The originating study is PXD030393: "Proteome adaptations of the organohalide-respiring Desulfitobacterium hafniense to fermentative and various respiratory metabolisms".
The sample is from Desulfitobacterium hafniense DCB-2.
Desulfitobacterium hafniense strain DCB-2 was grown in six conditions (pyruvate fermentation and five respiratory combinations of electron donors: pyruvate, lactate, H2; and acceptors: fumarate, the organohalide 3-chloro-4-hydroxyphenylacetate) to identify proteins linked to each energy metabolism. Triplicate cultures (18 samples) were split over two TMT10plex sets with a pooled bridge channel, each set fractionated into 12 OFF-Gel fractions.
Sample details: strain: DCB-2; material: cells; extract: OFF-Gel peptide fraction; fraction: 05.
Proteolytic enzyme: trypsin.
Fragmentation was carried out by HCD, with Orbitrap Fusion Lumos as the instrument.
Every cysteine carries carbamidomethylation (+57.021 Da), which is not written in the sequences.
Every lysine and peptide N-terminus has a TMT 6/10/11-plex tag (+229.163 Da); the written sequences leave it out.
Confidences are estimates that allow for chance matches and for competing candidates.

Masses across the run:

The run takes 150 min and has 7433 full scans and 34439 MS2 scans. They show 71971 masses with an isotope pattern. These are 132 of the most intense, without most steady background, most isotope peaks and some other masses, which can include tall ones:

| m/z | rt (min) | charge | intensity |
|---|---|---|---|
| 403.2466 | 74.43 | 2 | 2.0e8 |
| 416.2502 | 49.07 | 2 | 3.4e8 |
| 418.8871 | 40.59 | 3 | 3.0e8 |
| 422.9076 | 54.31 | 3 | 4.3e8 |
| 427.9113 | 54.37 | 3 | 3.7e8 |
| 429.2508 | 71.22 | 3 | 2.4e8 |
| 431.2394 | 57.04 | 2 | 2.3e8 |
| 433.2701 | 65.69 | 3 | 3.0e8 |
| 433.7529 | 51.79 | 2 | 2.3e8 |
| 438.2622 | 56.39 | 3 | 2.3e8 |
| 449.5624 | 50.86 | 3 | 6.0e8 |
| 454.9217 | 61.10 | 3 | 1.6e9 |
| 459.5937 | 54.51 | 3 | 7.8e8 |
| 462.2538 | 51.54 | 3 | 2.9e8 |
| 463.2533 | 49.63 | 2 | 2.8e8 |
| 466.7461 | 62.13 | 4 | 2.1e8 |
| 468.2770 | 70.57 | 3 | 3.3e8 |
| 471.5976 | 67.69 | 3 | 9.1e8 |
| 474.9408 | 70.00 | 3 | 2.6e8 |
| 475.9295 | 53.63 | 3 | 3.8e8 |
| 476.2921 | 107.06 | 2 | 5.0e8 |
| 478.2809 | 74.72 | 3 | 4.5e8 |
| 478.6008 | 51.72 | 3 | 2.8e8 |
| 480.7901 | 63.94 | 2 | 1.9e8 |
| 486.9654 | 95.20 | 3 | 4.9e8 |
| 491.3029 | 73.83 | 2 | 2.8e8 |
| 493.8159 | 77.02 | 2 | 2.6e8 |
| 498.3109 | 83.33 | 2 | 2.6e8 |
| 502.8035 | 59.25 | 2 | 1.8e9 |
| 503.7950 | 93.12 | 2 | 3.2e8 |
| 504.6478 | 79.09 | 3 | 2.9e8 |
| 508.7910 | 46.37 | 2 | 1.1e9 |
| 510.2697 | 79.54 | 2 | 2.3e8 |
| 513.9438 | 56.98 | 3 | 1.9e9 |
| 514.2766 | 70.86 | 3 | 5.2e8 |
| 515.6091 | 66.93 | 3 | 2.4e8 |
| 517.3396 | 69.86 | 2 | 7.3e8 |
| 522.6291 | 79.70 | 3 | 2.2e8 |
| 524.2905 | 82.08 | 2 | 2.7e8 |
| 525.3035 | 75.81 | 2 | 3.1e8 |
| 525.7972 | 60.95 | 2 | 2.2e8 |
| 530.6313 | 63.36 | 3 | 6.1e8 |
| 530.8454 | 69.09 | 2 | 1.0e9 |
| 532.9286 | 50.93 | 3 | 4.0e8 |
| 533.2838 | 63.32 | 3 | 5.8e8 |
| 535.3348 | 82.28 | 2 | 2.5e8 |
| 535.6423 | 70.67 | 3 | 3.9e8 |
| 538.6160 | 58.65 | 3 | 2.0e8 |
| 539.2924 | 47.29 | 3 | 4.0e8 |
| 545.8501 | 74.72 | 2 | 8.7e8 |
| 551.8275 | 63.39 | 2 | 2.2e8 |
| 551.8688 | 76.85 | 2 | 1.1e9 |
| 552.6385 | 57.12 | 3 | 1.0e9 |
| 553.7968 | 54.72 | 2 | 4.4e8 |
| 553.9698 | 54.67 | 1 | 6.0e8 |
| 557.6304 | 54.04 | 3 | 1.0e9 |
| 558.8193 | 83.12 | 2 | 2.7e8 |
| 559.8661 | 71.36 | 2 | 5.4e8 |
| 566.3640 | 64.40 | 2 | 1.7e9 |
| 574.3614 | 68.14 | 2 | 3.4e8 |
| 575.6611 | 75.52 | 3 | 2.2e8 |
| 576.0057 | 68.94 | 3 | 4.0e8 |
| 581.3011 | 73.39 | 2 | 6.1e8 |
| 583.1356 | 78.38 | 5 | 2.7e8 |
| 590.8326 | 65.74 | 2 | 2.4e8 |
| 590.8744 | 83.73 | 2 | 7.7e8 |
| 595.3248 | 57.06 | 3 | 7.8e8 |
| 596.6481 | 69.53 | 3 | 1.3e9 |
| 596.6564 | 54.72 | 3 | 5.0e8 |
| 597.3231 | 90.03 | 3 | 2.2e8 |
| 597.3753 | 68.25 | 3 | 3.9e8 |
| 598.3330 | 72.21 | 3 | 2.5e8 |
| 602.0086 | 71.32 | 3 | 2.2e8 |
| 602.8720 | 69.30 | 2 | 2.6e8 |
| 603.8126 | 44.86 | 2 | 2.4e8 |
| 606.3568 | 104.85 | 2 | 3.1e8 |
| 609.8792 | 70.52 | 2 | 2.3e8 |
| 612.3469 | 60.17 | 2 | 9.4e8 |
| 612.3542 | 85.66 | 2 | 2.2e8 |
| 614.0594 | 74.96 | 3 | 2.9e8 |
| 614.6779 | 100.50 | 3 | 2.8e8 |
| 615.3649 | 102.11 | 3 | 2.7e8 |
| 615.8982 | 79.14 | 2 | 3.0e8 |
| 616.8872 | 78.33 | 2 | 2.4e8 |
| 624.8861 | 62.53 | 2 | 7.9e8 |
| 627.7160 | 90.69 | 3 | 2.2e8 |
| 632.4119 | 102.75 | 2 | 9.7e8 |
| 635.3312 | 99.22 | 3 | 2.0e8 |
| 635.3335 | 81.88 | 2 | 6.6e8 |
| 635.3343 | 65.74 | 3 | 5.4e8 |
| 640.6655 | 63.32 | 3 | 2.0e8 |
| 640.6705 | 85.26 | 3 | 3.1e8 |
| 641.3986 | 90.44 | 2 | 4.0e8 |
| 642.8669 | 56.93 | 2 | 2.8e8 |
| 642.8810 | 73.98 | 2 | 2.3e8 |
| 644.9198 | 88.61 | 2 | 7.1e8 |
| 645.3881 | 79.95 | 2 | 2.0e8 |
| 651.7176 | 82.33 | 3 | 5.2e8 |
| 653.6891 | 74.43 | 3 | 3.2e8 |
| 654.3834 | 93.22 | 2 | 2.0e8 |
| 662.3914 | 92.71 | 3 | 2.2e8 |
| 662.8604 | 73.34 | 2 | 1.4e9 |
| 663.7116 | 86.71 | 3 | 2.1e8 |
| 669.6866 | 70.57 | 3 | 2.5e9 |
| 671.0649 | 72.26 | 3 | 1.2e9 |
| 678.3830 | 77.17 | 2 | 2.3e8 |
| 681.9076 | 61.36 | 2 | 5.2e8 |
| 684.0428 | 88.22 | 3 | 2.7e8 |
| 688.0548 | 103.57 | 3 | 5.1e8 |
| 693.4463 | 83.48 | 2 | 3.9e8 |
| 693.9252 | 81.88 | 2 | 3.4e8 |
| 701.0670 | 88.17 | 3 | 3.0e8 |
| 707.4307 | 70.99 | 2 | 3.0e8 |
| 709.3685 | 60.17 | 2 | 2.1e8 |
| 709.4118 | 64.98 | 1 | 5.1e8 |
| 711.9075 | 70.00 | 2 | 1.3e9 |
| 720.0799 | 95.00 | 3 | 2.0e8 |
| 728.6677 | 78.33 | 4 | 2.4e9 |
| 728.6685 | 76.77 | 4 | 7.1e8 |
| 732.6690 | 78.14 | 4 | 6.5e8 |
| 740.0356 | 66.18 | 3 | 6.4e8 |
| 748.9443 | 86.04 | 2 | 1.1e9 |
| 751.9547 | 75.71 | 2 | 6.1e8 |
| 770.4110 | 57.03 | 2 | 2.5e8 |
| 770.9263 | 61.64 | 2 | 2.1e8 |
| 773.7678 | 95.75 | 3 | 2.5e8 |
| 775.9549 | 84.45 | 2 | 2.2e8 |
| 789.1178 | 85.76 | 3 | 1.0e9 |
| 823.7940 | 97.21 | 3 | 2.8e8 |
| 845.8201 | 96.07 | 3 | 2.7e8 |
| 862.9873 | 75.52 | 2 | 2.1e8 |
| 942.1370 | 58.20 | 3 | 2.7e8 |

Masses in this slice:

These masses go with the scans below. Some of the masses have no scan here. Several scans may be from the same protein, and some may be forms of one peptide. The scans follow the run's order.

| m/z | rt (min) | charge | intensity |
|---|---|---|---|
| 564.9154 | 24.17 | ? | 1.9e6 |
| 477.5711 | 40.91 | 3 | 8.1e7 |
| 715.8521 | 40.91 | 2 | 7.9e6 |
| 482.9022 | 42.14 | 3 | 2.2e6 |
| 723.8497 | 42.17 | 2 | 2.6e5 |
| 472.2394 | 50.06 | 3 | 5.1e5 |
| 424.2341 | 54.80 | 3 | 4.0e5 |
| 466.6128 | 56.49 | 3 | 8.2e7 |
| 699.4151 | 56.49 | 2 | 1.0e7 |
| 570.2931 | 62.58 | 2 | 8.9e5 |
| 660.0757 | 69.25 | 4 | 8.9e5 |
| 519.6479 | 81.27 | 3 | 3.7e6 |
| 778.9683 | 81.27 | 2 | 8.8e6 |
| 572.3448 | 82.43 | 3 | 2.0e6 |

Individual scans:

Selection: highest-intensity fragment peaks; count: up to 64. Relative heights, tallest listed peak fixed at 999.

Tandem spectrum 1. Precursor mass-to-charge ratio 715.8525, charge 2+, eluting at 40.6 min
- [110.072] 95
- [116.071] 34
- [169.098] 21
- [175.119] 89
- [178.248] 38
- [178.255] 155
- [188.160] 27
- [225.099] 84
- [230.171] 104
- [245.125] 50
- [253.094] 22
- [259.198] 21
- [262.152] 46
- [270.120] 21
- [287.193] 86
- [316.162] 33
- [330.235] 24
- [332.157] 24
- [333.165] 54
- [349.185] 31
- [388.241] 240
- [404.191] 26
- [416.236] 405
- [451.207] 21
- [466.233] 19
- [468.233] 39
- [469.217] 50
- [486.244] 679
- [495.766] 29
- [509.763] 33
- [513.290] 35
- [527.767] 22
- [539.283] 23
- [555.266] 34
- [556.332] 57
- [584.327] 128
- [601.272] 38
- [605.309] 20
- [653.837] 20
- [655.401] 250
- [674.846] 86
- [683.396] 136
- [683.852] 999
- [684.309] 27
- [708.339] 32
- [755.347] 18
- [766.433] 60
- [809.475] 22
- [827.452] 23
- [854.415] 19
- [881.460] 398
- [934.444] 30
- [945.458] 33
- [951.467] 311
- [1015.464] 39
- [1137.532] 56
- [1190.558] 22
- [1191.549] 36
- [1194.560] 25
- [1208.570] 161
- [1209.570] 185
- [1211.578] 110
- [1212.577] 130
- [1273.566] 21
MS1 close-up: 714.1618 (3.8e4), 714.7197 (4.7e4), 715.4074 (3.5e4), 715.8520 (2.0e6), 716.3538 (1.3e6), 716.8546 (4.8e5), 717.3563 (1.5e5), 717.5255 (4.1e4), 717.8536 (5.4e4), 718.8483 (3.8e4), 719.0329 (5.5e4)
Proposed peptide: GEPAVM[Oxidation]DHSSR [very high, 99%]
Source protein: Septum site-determining protein MinD (Dhaf_4346, B8FUT1)
Interpreted peaks:
ion	m/z
precursor-CH4SO^2	683.852
y4	486.244
b2	416.236
b7-CH4SO	881.460
y9-CH4SO	951.467
a5	655.401
a2	388.241
b5	683.396
b4	584.327
cleaved tag	230.171
immonium H	110.072
y1	175.119
b1	287.193
b6-CH4SO	766.433
a4	556.332
y2-NH3	245.125
y4-NH3	469.217
y2	262.152
y4-H2O	468.233
y9	1015.464
y5	601.272
b3	513.290
b7	945.458
y3	349.185
y6-CH4SO	684.309
y3-NH3	332.157
a1	259.198
y8-CH4SO	854.415

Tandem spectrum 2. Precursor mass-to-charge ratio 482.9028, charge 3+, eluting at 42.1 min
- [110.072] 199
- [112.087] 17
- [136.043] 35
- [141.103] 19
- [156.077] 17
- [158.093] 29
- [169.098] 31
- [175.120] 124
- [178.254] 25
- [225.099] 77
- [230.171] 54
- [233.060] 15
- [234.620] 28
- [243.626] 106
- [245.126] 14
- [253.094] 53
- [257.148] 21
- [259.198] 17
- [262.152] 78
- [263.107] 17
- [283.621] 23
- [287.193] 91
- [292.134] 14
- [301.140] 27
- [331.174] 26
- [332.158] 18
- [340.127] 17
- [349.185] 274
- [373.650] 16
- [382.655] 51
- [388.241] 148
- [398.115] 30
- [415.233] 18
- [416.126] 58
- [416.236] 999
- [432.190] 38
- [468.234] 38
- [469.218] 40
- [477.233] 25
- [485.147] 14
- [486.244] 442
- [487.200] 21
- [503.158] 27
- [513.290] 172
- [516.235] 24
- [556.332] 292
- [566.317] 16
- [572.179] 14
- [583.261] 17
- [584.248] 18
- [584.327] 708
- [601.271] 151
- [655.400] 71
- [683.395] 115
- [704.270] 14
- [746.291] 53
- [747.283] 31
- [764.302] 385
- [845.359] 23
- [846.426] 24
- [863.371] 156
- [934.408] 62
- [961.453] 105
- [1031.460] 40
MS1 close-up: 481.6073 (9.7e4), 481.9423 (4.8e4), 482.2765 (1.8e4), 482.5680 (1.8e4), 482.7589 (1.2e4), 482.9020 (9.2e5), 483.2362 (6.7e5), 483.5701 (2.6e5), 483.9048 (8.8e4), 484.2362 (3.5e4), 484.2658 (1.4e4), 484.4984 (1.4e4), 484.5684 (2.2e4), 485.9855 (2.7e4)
Against scan 1, the neutral mass is about 16.00 Da heavier. The peaks in common include scan 1's b3, b4, b5, y1, y2, y3, y4 and y5. Shifted by that mass: scan 1's b7 to 961.453, y9 to 1031.460.
Proposed peptide: GEPAVM[Dioxidation]DHSSR [high, 90%]
Source protein: Septum site-determining protein MinD (Dhaf_4346, B8FUT1)
Interpreted peaks:
ion	m/z
b2	416.236
b4	584.327
y4	486.244
y6	764.302
a4	556.332
y3	349.185
immonium H	110.072
b3	513.290
y7	863.371
y5	601.271
a2	388.241
y1	175.120
b5	683.395
y4^2	243.626
b7	961.453
b1	287.193
y2	262.152
internal HS	225.099
a5	655.400
y8	934.408
internal M[Dioxidation]DH	416.126
cleaved tag	230.171
internal DH	253.094
y6-H2O	746.291
y6^2	382.655
y4-NH3	469.218
y9	1031.460
y4-H2O	468.234
y7^2	432.190
internal PA	169.098
y6-NH3	747.283
y1-NH3	158.093
y4-H2O^2	234.620
internal M[Dioxidation]DHS	503.158
y5^2	301.140
y3-H2O	331.174
b6	846.426
y9^2	516.235
y7-H2O	845.359
internal PA-CO	141.103
y5-NH3	584.248
y3-NH3	332.158
immonium R-NH3	112.087
internal VM[Dioxidation]	263.107
y5-H2O	583.261
internal DHS	340.127
a1	259.198
y6-H2O^2	373.650
b4-H2O	566.317
y5-H2O^2	292.134
y2-NH3	245.126

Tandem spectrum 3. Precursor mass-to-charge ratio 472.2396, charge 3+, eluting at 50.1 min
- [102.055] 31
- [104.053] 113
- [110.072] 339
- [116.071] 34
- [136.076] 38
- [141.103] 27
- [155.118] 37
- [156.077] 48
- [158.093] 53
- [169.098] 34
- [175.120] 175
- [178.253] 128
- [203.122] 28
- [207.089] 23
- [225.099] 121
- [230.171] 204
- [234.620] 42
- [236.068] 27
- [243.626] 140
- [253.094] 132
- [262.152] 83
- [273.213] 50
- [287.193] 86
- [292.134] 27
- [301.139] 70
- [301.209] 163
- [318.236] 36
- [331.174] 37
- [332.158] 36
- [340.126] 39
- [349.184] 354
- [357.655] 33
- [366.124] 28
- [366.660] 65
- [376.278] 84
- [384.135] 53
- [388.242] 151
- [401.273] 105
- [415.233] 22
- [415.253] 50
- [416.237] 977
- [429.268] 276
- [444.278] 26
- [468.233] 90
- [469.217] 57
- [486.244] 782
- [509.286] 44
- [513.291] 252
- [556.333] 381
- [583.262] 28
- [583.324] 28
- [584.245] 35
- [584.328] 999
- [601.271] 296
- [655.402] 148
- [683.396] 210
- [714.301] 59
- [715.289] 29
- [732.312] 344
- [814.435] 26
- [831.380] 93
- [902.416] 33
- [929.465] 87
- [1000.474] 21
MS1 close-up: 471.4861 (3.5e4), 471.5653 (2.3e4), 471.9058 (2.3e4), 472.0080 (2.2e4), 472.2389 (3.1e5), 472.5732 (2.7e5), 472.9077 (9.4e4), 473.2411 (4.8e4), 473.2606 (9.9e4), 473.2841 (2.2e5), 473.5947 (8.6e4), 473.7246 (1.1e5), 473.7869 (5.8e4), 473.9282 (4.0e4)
Relative to scan 1, the neutral mass is about 15.99 Da lighter. Shared peaks include that scan's b3, b4, b5, y1, y2, y3, y4 and y5. Moved by the same mass: that scan's b7 to 929.465.
Proposed peptide: GEPAVMDHSSR [very high, 99%]
Source protein: Septum site-determining protein MinD (Dhaf_4346, B8FUT1)
Interpreted peaks:
ion	m/z
b4	584.328
b2	416.237
y4	486.244
a4	556.333
y3	349.184
y6	732.312
immonium H	110.072
y5	601.271
b3	513.291
b5	683.396
cleaved tag	230.171
y1	175.120
a2	388.242
a5	655.402
y4^2	243.626
internal DH	253.094
internal HS	225.099
immonium M	104.053
y7	831.380
y4-H2O	468.233
b7	929.465
b1	287.193
y2	262.152
y5^2	301.139
y6^2	366.660
y6-H2O	714.301
y4-NH3	469.217
internal MDH	384.135
y1-NH3	158.093
y4-H2O^2	234.620
internal DHS	340.126
y3-H2O	331.174
y3-NH3	332.158
y5-NH3	584.245
internal PA	169.098
y6-H2O^2	357.655
y8	902.416
immonium E	102.055
y6-NH3	715.289
y5-H2O	583.262
internal PA-CO	141.103
y5-H2O^2	292.134
b6	814.435
internal HS-H2O	207.089

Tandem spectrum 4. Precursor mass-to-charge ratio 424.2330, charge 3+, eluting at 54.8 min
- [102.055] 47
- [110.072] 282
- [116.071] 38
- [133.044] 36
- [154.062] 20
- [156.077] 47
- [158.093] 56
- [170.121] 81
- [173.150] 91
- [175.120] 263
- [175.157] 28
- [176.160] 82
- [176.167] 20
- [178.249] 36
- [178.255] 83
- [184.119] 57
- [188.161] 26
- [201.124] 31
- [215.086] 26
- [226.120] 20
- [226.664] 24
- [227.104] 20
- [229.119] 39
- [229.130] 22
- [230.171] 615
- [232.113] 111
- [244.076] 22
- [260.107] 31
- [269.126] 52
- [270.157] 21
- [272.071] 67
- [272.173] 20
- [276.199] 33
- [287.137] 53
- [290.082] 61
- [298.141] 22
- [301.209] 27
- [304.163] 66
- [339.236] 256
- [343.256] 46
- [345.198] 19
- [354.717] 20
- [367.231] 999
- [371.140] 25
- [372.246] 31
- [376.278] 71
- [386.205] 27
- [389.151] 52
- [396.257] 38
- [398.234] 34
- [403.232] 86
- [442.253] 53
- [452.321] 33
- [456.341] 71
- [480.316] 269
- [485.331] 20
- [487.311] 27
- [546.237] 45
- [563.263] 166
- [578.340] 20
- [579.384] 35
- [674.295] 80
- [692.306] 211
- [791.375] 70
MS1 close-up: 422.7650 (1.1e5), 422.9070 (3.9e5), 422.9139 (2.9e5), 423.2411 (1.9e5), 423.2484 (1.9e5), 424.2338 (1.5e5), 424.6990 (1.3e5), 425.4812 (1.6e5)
Proposed peptide: HIVECVQ[Deamidated]R [very high, 99%]
Source protein: Protein-glutamate methylesterase/protein-glutamine glutaminase (cheB, Q24T61)
Interpreted peaks:
ion	m/z
b1	367.231
cleaved tag	230.171
immonium H	110.072
b2	480.316
y1	175.120
a1	339.236
y5	692.306
y4	563.263
internal CV-CO	232.113
y3	403.232
y5-H2O	674.295
y6	791.375
internal EC-H2O	272.071
y2	304.163
internal EC	290.082
b1^2	184.119
y1-NH3	158.093
y2-NH3	287.137
internal VEC	389.151
immonium E	102.055
y4-NH3	546.237
internal VE	229.119
immonium C(cam)	133.044
b3	579.384
a2	452.321
internal VE-CO	201.124
internal CV	260.107
y3-NH3	386.205
internal VEC-H2O	371.140
b4^2	354.717

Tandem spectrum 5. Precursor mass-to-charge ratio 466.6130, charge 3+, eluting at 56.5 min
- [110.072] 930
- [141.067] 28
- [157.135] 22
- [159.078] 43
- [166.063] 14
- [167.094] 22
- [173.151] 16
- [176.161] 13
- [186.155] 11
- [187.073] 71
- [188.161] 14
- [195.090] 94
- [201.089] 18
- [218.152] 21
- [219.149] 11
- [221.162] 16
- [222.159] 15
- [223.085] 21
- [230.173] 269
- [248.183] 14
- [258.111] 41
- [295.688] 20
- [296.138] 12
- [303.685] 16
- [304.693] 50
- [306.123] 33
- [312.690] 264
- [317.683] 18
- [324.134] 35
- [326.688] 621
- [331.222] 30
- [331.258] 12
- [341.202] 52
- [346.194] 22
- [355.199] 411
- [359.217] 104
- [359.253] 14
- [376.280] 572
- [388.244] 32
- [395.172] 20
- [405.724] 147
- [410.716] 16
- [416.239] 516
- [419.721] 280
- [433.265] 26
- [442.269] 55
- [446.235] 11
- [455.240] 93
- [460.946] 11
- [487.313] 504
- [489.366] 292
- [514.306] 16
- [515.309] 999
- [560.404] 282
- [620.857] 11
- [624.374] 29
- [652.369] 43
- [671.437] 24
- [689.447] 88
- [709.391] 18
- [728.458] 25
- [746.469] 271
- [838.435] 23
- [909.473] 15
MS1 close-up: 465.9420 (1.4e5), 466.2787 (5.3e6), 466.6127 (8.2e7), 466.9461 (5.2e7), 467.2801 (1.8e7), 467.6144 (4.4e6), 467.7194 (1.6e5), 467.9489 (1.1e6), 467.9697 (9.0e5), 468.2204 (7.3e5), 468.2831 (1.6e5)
Proposed peptide: EGVHGEALK [very high, 99%]
Source protein: Protein-glutamate methylesterase/protein-glutamine glutaminase (cheB, Q24T61)
Interpreted peaks:
ion	m/z
b3	515.309
immonium H	110.072
b4^2	326.688
y1	376.280
b2	416.239
a3	487.313
b5^2	355.199
y2	489.366
y3	560.404
b6^2	419.721
y5	746.469
cleaved tag	230.173
b1	359.217
internal HG	195.090
b7^2	455.240
y4	689.447
internal GE	187.073
y6^2	442.269
b4	652.369
internal GE-CO	159.078
internal GEA	258.111
internal HGE	324.134
internal HGE-H2O	306.123
a2	388.244
a1	331.222
a4	624.374
y6-H2O^2	433.265
y5-H2O	728.458
y4-H2O	671.437
b6	838.435
internal HG-CO	167.094
b5-H2O^2	346.194
internal HGEA	395.172
b4-H2O^2	317.683
internal EA	201.089
b5	709.391
b6-H2O^2	410.716
b7	909.473
y1-NH3	359.253
b7-H2O^2	446.235

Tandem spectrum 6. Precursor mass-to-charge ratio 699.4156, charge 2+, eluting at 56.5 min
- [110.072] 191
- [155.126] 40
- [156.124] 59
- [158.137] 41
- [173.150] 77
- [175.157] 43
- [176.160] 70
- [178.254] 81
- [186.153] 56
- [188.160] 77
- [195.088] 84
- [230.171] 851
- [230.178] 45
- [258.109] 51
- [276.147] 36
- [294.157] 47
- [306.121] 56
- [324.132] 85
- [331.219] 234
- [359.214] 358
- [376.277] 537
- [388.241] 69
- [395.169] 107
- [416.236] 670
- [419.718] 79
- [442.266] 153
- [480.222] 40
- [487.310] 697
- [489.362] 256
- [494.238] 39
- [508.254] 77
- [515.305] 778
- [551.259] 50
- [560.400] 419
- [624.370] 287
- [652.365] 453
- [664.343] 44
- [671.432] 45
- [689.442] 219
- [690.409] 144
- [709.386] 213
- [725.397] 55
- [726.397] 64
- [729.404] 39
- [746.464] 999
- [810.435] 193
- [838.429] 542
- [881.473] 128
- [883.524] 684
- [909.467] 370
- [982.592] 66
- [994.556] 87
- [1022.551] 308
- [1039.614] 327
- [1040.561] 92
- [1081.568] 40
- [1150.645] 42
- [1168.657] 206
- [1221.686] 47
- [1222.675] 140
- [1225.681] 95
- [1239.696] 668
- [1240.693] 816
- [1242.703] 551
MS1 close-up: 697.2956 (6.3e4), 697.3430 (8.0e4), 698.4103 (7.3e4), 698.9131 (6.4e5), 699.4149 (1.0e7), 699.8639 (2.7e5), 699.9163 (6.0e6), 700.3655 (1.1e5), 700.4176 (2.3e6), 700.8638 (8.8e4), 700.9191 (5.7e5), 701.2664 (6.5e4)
Same neutral mass as scan 5, at another charge and at about the same time. Recurring here: scan 5's b6^2, b7, y1, y2, y3, y4, y5 and y6^2.
Proposed peptide: EGVHGEALK [very high, 99%]
Source protein: Protein-glutamate methylesterase/protein-glutamine glutaminase (cheB, Q24T61)
Interpreted peaks:
ion	m/z
y5	746.464
cleaved tag	230.171
b3	515.305
a3	487.310
y6	883.524
b2	416.236
b6	838.429
y1	376.277
b4	652.365
y3	560.400
b7	909.467
b1	359.214
y8	1039.614
b8	1022.551
a4	624.370
y2	489.362
a1	331.219
y4	689.442
b5	709.386
a6	810.435
immonium H	110.072
y6^2	442.266
precursor-H2O^2	690.409
a7	881.473
internal HGEA	395.169
a8	994.556
internal HGE	324.132
internal HG	195.088
b6^2	419.718
a2	388.241
y7	982.592
internal HGE-H2O	306.121
internal GEA	258.109
internal GVH	294.157
y4-H2O	671.432

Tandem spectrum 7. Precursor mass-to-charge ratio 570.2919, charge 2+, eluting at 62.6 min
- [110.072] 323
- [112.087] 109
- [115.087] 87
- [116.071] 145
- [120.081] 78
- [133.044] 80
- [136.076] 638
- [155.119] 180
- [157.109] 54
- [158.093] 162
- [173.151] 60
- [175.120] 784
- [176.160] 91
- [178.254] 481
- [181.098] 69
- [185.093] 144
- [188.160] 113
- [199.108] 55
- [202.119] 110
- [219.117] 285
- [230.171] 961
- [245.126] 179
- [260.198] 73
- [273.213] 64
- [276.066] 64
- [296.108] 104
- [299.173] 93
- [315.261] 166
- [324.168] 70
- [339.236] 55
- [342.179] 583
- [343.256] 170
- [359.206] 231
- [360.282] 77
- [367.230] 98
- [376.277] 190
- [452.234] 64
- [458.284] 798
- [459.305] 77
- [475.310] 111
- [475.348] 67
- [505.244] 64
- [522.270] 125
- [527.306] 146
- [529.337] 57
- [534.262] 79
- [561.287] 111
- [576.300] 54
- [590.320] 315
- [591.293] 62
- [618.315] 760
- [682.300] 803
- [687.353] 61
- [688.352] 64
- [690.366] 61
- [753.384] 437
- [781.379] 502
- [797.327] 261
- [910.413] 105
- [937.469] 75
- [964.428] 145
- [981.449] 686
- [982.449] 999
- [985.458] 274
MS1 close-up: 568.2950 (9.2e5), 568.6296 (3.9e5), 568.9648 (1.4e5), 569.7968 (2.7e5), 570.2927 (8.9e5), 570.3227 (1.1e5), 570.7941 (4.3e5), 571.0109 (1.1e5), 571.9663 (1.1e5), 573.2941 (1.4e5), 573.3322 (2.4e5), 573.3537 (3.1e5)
Proposed peptide: LDCYPSR [very high, 98%]
Source protein: ABC transporter related (Dhaf_4548, B8FWQ1)
Interpreted peaks:
ion	m/z
cleaved tag	230.171
y5	682.300
b2	458.284
y1	175.120
b3	618.315
immonium Y	136.076
y3-NH3	342.179
b4	781.379
a4	753.384
a3	590.320
y6	797.327
y3	359.206
y2-NH3	245.126
b1	343.256
a1	315.261
y1-NH3	158.093
internal PS	185.093
y4	522.270
precursor-H2O^2	561.287
immonium R-NH3	112.087
immonium C(cam)	133.044
internal DC	276.066
y4-NH3	505.244
y1-H2O	157.109

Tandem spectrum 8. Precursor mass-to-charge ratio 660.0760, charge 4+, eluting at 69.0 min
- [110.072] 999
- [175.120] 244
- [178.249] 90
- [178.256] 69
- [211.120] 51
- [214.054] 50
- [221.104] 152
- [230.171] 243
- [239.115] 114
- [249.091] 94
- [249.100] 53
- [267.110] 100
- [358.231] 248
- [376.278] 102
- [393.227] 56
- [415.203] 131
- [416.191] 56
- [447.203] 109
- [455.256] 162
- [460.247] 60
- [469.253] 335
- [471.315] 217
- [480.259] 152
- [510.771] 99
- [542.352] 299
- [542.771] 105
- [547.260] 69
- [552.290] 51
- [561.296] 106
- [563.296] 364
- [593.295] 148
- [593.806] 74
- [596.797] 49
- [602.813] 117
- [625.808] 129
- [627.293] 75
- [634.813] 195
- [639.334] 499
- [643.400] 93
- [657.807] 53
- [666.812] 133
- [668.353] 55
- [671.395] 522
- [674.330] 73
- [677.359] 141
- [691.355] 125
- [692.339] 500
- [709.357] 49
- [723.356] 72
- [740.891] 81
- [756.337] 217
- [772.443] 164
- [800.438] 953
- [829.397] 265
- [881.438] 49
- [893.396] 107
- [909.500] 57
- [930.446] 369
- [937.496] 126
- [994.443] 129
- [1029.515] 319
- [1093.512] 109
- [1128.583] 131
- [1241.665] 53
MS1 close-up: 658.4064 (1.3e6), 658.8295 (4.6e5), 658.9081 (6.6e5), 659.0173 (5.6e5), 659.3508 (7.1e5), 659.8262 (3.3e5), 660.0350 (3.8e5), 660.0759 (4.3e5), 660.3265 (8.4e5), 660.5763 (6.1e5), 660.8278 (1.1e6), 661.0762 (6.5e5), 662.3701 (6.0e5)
Proposed peptide: QLAEEHM[Dioxidation]TMIVVTHEM[Oxidation]SFAR [low, 45%]; QLAEEHMTM[Dioxidation]IVVTHEM[Oxidation]SFAR [low, 45%]
The site of the modification is ambiguous.
Source protein: ABC transporter related (Dhaf_4548, B8FWQ1)
Interpreted peaks, taking the likeliest candidate:
ion	m/z
immonium H	110.072
b5	800.438
b4	671.395
y6-CH4SO	692.339
y8-CH4SO	930.446
y5-CH4SO	563.296
b6^2	469.253
y9-CH4SO	1029.515
b3	542.352
y7-CH4SO	829.397
b1	358.231
y1	175.120
cleaved tag	230.171
b2	471.315
y6	756.337
a5	772.443
y4	480.259
internal TH-H2O	221.104
b9^2	666.812
y10-CH4SO	1128.583
y7-CH4SO^2	415.203
y8	994.443
b6	937.496
internal TH	239.115
y7^2	447.203
y9	1093.512
y7	893.396
internal EH	267.110
a4	643.400
y5	627.293
b10^2	723.356
y9^2	547.260
b6-H2O^2	460.247
a6	909.500
y3	393.227
y11-CH4SO	1241.665
internal EH-H2O	249.100
b9-H2O^2	657.807
internal TH-CO	211.120
y10^2	596.797

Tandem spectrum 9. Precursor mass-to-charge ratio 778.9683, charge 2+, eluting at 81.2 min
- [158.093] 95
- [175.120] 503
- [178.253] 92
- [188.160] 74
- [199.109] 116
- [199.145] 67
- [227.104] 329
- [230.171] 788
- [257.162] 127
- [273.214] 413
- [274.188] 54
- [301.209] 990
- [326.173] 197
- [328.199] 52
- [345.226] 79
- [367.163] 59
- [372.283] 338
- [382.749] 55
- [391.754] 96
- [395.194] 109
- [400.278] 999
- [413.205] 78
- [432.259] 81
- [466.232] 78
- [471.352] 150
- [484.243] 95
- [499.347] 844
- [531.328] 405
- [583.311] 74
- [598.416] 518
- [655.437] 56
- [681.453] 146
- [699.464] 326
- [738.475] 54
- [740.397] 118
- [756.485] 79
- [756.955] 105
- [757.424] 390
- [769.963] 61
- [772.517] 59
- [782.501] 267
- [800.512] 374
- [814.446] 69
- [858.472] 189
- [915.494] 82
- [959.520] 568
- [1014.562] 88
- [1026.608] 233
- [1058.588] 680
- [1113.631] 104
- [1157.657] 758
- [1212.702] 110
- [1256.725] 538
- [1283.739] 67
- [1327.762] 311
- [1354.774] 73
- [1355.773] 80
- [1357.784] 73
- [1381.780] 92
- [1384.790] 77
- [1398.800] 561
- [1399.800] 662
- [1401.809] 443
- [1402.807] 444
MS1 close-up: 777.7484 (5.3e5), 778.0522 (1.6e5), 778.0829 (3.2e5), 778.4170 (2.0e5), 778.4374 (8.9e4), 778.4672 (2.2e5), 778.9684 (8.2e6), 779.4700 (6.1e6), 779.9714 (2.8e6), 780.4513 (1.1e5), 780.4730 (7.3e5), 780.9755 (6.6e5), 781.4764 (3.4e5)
Proposed peptide: AVVVTTPEVSAVR [very high, 99%]
Source protein: Septum site-determining protein MinD (Dhaf_4346, B8FUT1)
Interpreted peaks:
ion	m/z
b2	400.278
b1	301.209
b3	499.347
cleaved tag	230.171
y11	1157.657
y10	1058.588
y9	959.520
y12	1256.725
b4	598.416
y1	175.120
a1	273.214
y5	531.328
y7	757.424
b6	800.512
a2	372.283
internal PE	227.104
b5	699.464
b6-H2O	782.501
b8	1026.608
internal PEV	326.173
y8	858.472
a3	471.352
b5-H2O	681.453
y2-NH3	257.162
y7-NH3	740.397
internal TP	199.109
b10	1212.702
y1-NH3	158.093
internal PEVSA	484.243
y4	432.259
y3	345.226
internal PEVS	413.205
internal PEVSAV	583.311
internal VV	199.145
b11	1283.739
precursor-H2O^2	769.963
a6	772.517
y2	274.188
y3-NH3	328.199

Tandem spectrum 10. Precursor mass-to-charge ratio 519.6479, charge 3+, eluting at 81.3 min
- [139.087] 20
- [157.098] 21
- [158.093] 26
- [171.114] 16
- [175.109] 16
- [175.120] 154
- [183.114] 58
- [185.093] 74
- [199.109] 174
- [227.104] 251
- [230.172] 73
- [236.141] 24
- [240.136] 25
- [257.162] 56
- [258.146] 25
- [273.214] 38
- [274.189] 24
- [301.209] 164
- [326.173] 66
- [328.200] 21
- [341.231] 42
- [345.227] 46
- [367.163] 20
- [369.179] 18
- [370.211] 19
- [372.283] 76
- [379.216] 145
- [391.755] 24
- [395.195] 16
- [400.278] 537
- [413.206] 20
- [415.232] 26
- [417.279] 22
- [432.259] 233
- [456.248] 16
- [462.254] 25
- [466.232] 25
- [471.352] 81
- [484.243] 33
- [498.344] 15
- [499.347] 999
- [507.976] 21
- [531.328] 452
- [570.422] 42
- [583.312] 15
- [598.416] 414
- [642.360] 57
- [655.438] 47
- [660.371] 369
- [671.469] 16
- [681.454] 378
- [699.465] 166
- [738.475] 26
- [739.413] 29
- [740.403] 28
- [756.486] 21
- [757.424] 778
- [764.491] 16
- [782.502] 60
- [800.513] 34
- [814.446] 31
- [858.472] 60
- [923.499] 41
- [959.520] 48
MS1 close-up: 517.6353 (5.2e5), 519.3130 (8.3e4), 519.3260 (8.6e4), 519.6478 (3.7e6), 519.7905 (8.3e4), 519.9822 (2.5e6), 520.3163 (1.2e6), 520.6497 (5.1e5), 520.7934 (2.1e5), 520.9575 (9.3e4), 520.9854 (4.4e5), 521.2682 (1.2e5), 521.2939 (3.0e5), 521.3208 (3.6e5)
The same neutral mass as scan 9, at another charge and at about the same time. Recurring here: scan 9's y1, y2, y3, y4, y5, y7, y8 and y9.
Proposed peptide: AVVVTTPEVSAVR [very high, 99%]
Source protein: Septum site-determining protein MinD (Dhaf_4346, B8FUT1)
Interpreted peaks:
ion	m/z
b3	499.347
y7	757.424
b2	400.278
y5	531.328
b4	598.416
b5-H2O	681.454
y6	660.371
internal PE	227.104
y4	432.259
internal TP	199.109
b5	699.465
b1	301.209
y1	175.120
y7^2	379.216
a3	471.352
a2	372.283
cleaved tag	230.172
internal PEV	326.173
b6-H2O	782.502
y8	858.472
y6-H2O	642.360
y2-NH3	257.162
y9	959.520
y3	345.227
a4	570.422
a1	273.214
b6	800.513
internal PEVSA	484.243
y7-H2O	739.413
y7-NH3	740.403
y4-NH3	415.232
y1-NH3	158.093
internal VSA	258.146
internal VSA-H2O	240.136
y2	274.189
y3-NH3	328.200
internal PEVS	413.206
y7-H2O^2	370.211
a5	671.469
internal AV	171.114
internal PEVSAV	583.312

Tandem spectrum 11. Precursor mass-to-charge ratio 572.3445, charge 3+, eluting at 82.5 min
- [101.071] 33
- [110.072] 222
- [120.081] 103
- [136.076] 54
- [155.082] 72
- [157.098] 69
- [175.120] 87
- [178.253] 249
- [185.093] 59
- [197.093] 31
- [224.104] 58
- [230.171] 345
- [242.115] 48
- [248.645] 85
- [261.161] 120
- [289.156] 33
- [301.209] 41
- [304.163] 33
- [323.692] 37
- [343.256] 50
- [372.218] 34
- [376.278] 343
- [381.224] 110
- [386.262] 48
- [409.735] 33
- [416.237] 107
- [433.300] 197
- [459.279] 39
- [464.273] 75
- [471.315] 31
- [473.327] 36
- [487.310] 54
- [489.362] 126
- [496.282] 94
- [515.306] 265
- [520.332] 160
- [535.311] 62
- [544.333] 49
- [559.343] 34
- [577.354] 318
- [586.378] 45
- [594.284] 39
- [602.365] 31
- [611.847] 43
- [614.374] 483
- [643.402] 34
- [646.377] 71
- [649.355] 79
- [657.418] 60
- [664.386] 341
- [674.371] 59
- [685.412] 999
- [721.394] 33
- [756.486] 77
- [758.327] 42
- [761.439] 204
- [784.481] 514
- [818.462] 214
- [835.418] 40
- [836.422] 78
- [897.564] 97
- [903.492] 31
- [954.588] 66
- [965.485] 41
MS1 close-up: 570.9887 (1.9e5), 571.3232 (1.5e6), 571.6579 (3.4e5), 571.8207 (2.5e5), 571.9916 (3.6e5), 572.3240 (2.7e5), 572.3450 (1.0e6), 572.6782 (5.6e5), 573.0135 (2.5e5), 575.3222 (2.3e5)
Proposed peptide: GEVVAVIGPSGSGK [very high, 99%]
Source protein: ABC transporter related (Dhaf_4548, B8FWQ1)
Interpreted peaks:
ion	m/z
b5	685.412
b6	784.481
b4	614.374
cleaved tag	230.171
y1	376.278
y5	664.386
y4	577.354
b3	515.306
y7	818.462
y6	761.439
y2	433.300
y3	520.332
y6^2	381.224
b2	416.237
b7	897.564
a6	756.486
internal GP	155.082
y5-H2O	646.377
internal PS-CO	157.098
b8	954.588
a5	657.418
internal PS	185.093
internal GPS-H2O	224.104
a3	487.310
internal GPS	242.115
a4	586.378
y5-H2O^2	323.692
y4-H2O	559.343
y6-H2O^2	372.218
y7^2	409.735

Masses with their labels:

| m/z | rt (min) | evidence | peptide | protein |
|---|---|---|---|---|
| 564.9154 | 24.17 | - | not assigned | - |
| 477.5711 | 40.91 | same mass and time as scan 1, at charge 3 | GEPAVM[Oxidation]DHSSR | Septum site-determining protein MinD (B8FUT1) |
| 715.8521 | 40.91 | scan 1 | GEPAVM[Oxidation]DHSSR | Septum site-determining protein MinD (B8FUT1) |
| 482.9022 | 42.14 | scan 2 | GEPAVM[Dioxidation]DHSSR | Septum site-determining protein MinD (B8FUT1) |
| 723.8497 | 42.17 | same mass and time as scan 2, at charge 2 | GEPAVM[Dioxidation]DHSSR | Septum site-determining protein MinD (B8FUT1) |
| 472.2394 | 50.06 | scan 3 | GEPAVMDHSSR | Septum site-determining protein MinD (B8FUT1) |
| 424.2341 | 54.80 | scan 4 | HIVECVQ[Deamidated]R | cheB |
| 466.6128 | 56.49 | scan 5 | EGVHGEALK | cheB |
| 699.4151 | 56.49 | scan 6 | EGVHGEALK | cheB |
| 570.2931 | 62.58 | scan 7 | LDCYPSR | ABC transporter related (B8FWQ1) |
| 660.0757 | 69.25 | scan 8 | QLAEEHM[Dioxidation]TMIVVTHEM[Oxidation]SFAR (site uncertain) | ABC transporter related (B8FWQ1) |
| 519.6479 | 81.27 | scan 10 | AVVVTTPEVSAVR | Septum site-determining protein MinD (B8FUT1) |
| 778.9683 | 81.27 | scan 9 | AVVVTTPEVSAVR | Septum site-determining protein MinD (B8FUT1) |
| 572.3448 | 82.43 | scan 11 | GEVVAVIGPSGSGK | ABC transporter related (B8FWQ1) |

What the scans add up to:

- Scans 1, 2, 3, 9 and 10: 2 peptides of Septum site-determining protein MinD (Dhaf_4346, B8FUT1). These scans cover residues 138-150 and 215-225 of its 264 residues.
- Scans 4, 5 and 6: 2 peptides of Protein-glutamate methylesterase/protein-glutamine glutaminase (cheB, Q24T61). These scans cover residues 260-268 and 384-391 of its 392 residues.
- Scans 7, 8 and 11: 3 peptides of ABC transporter related (Dhaf_4548, B8FWQ1). These scans cover residues 29-42, 142-148 and 193-212 of its 254 residues.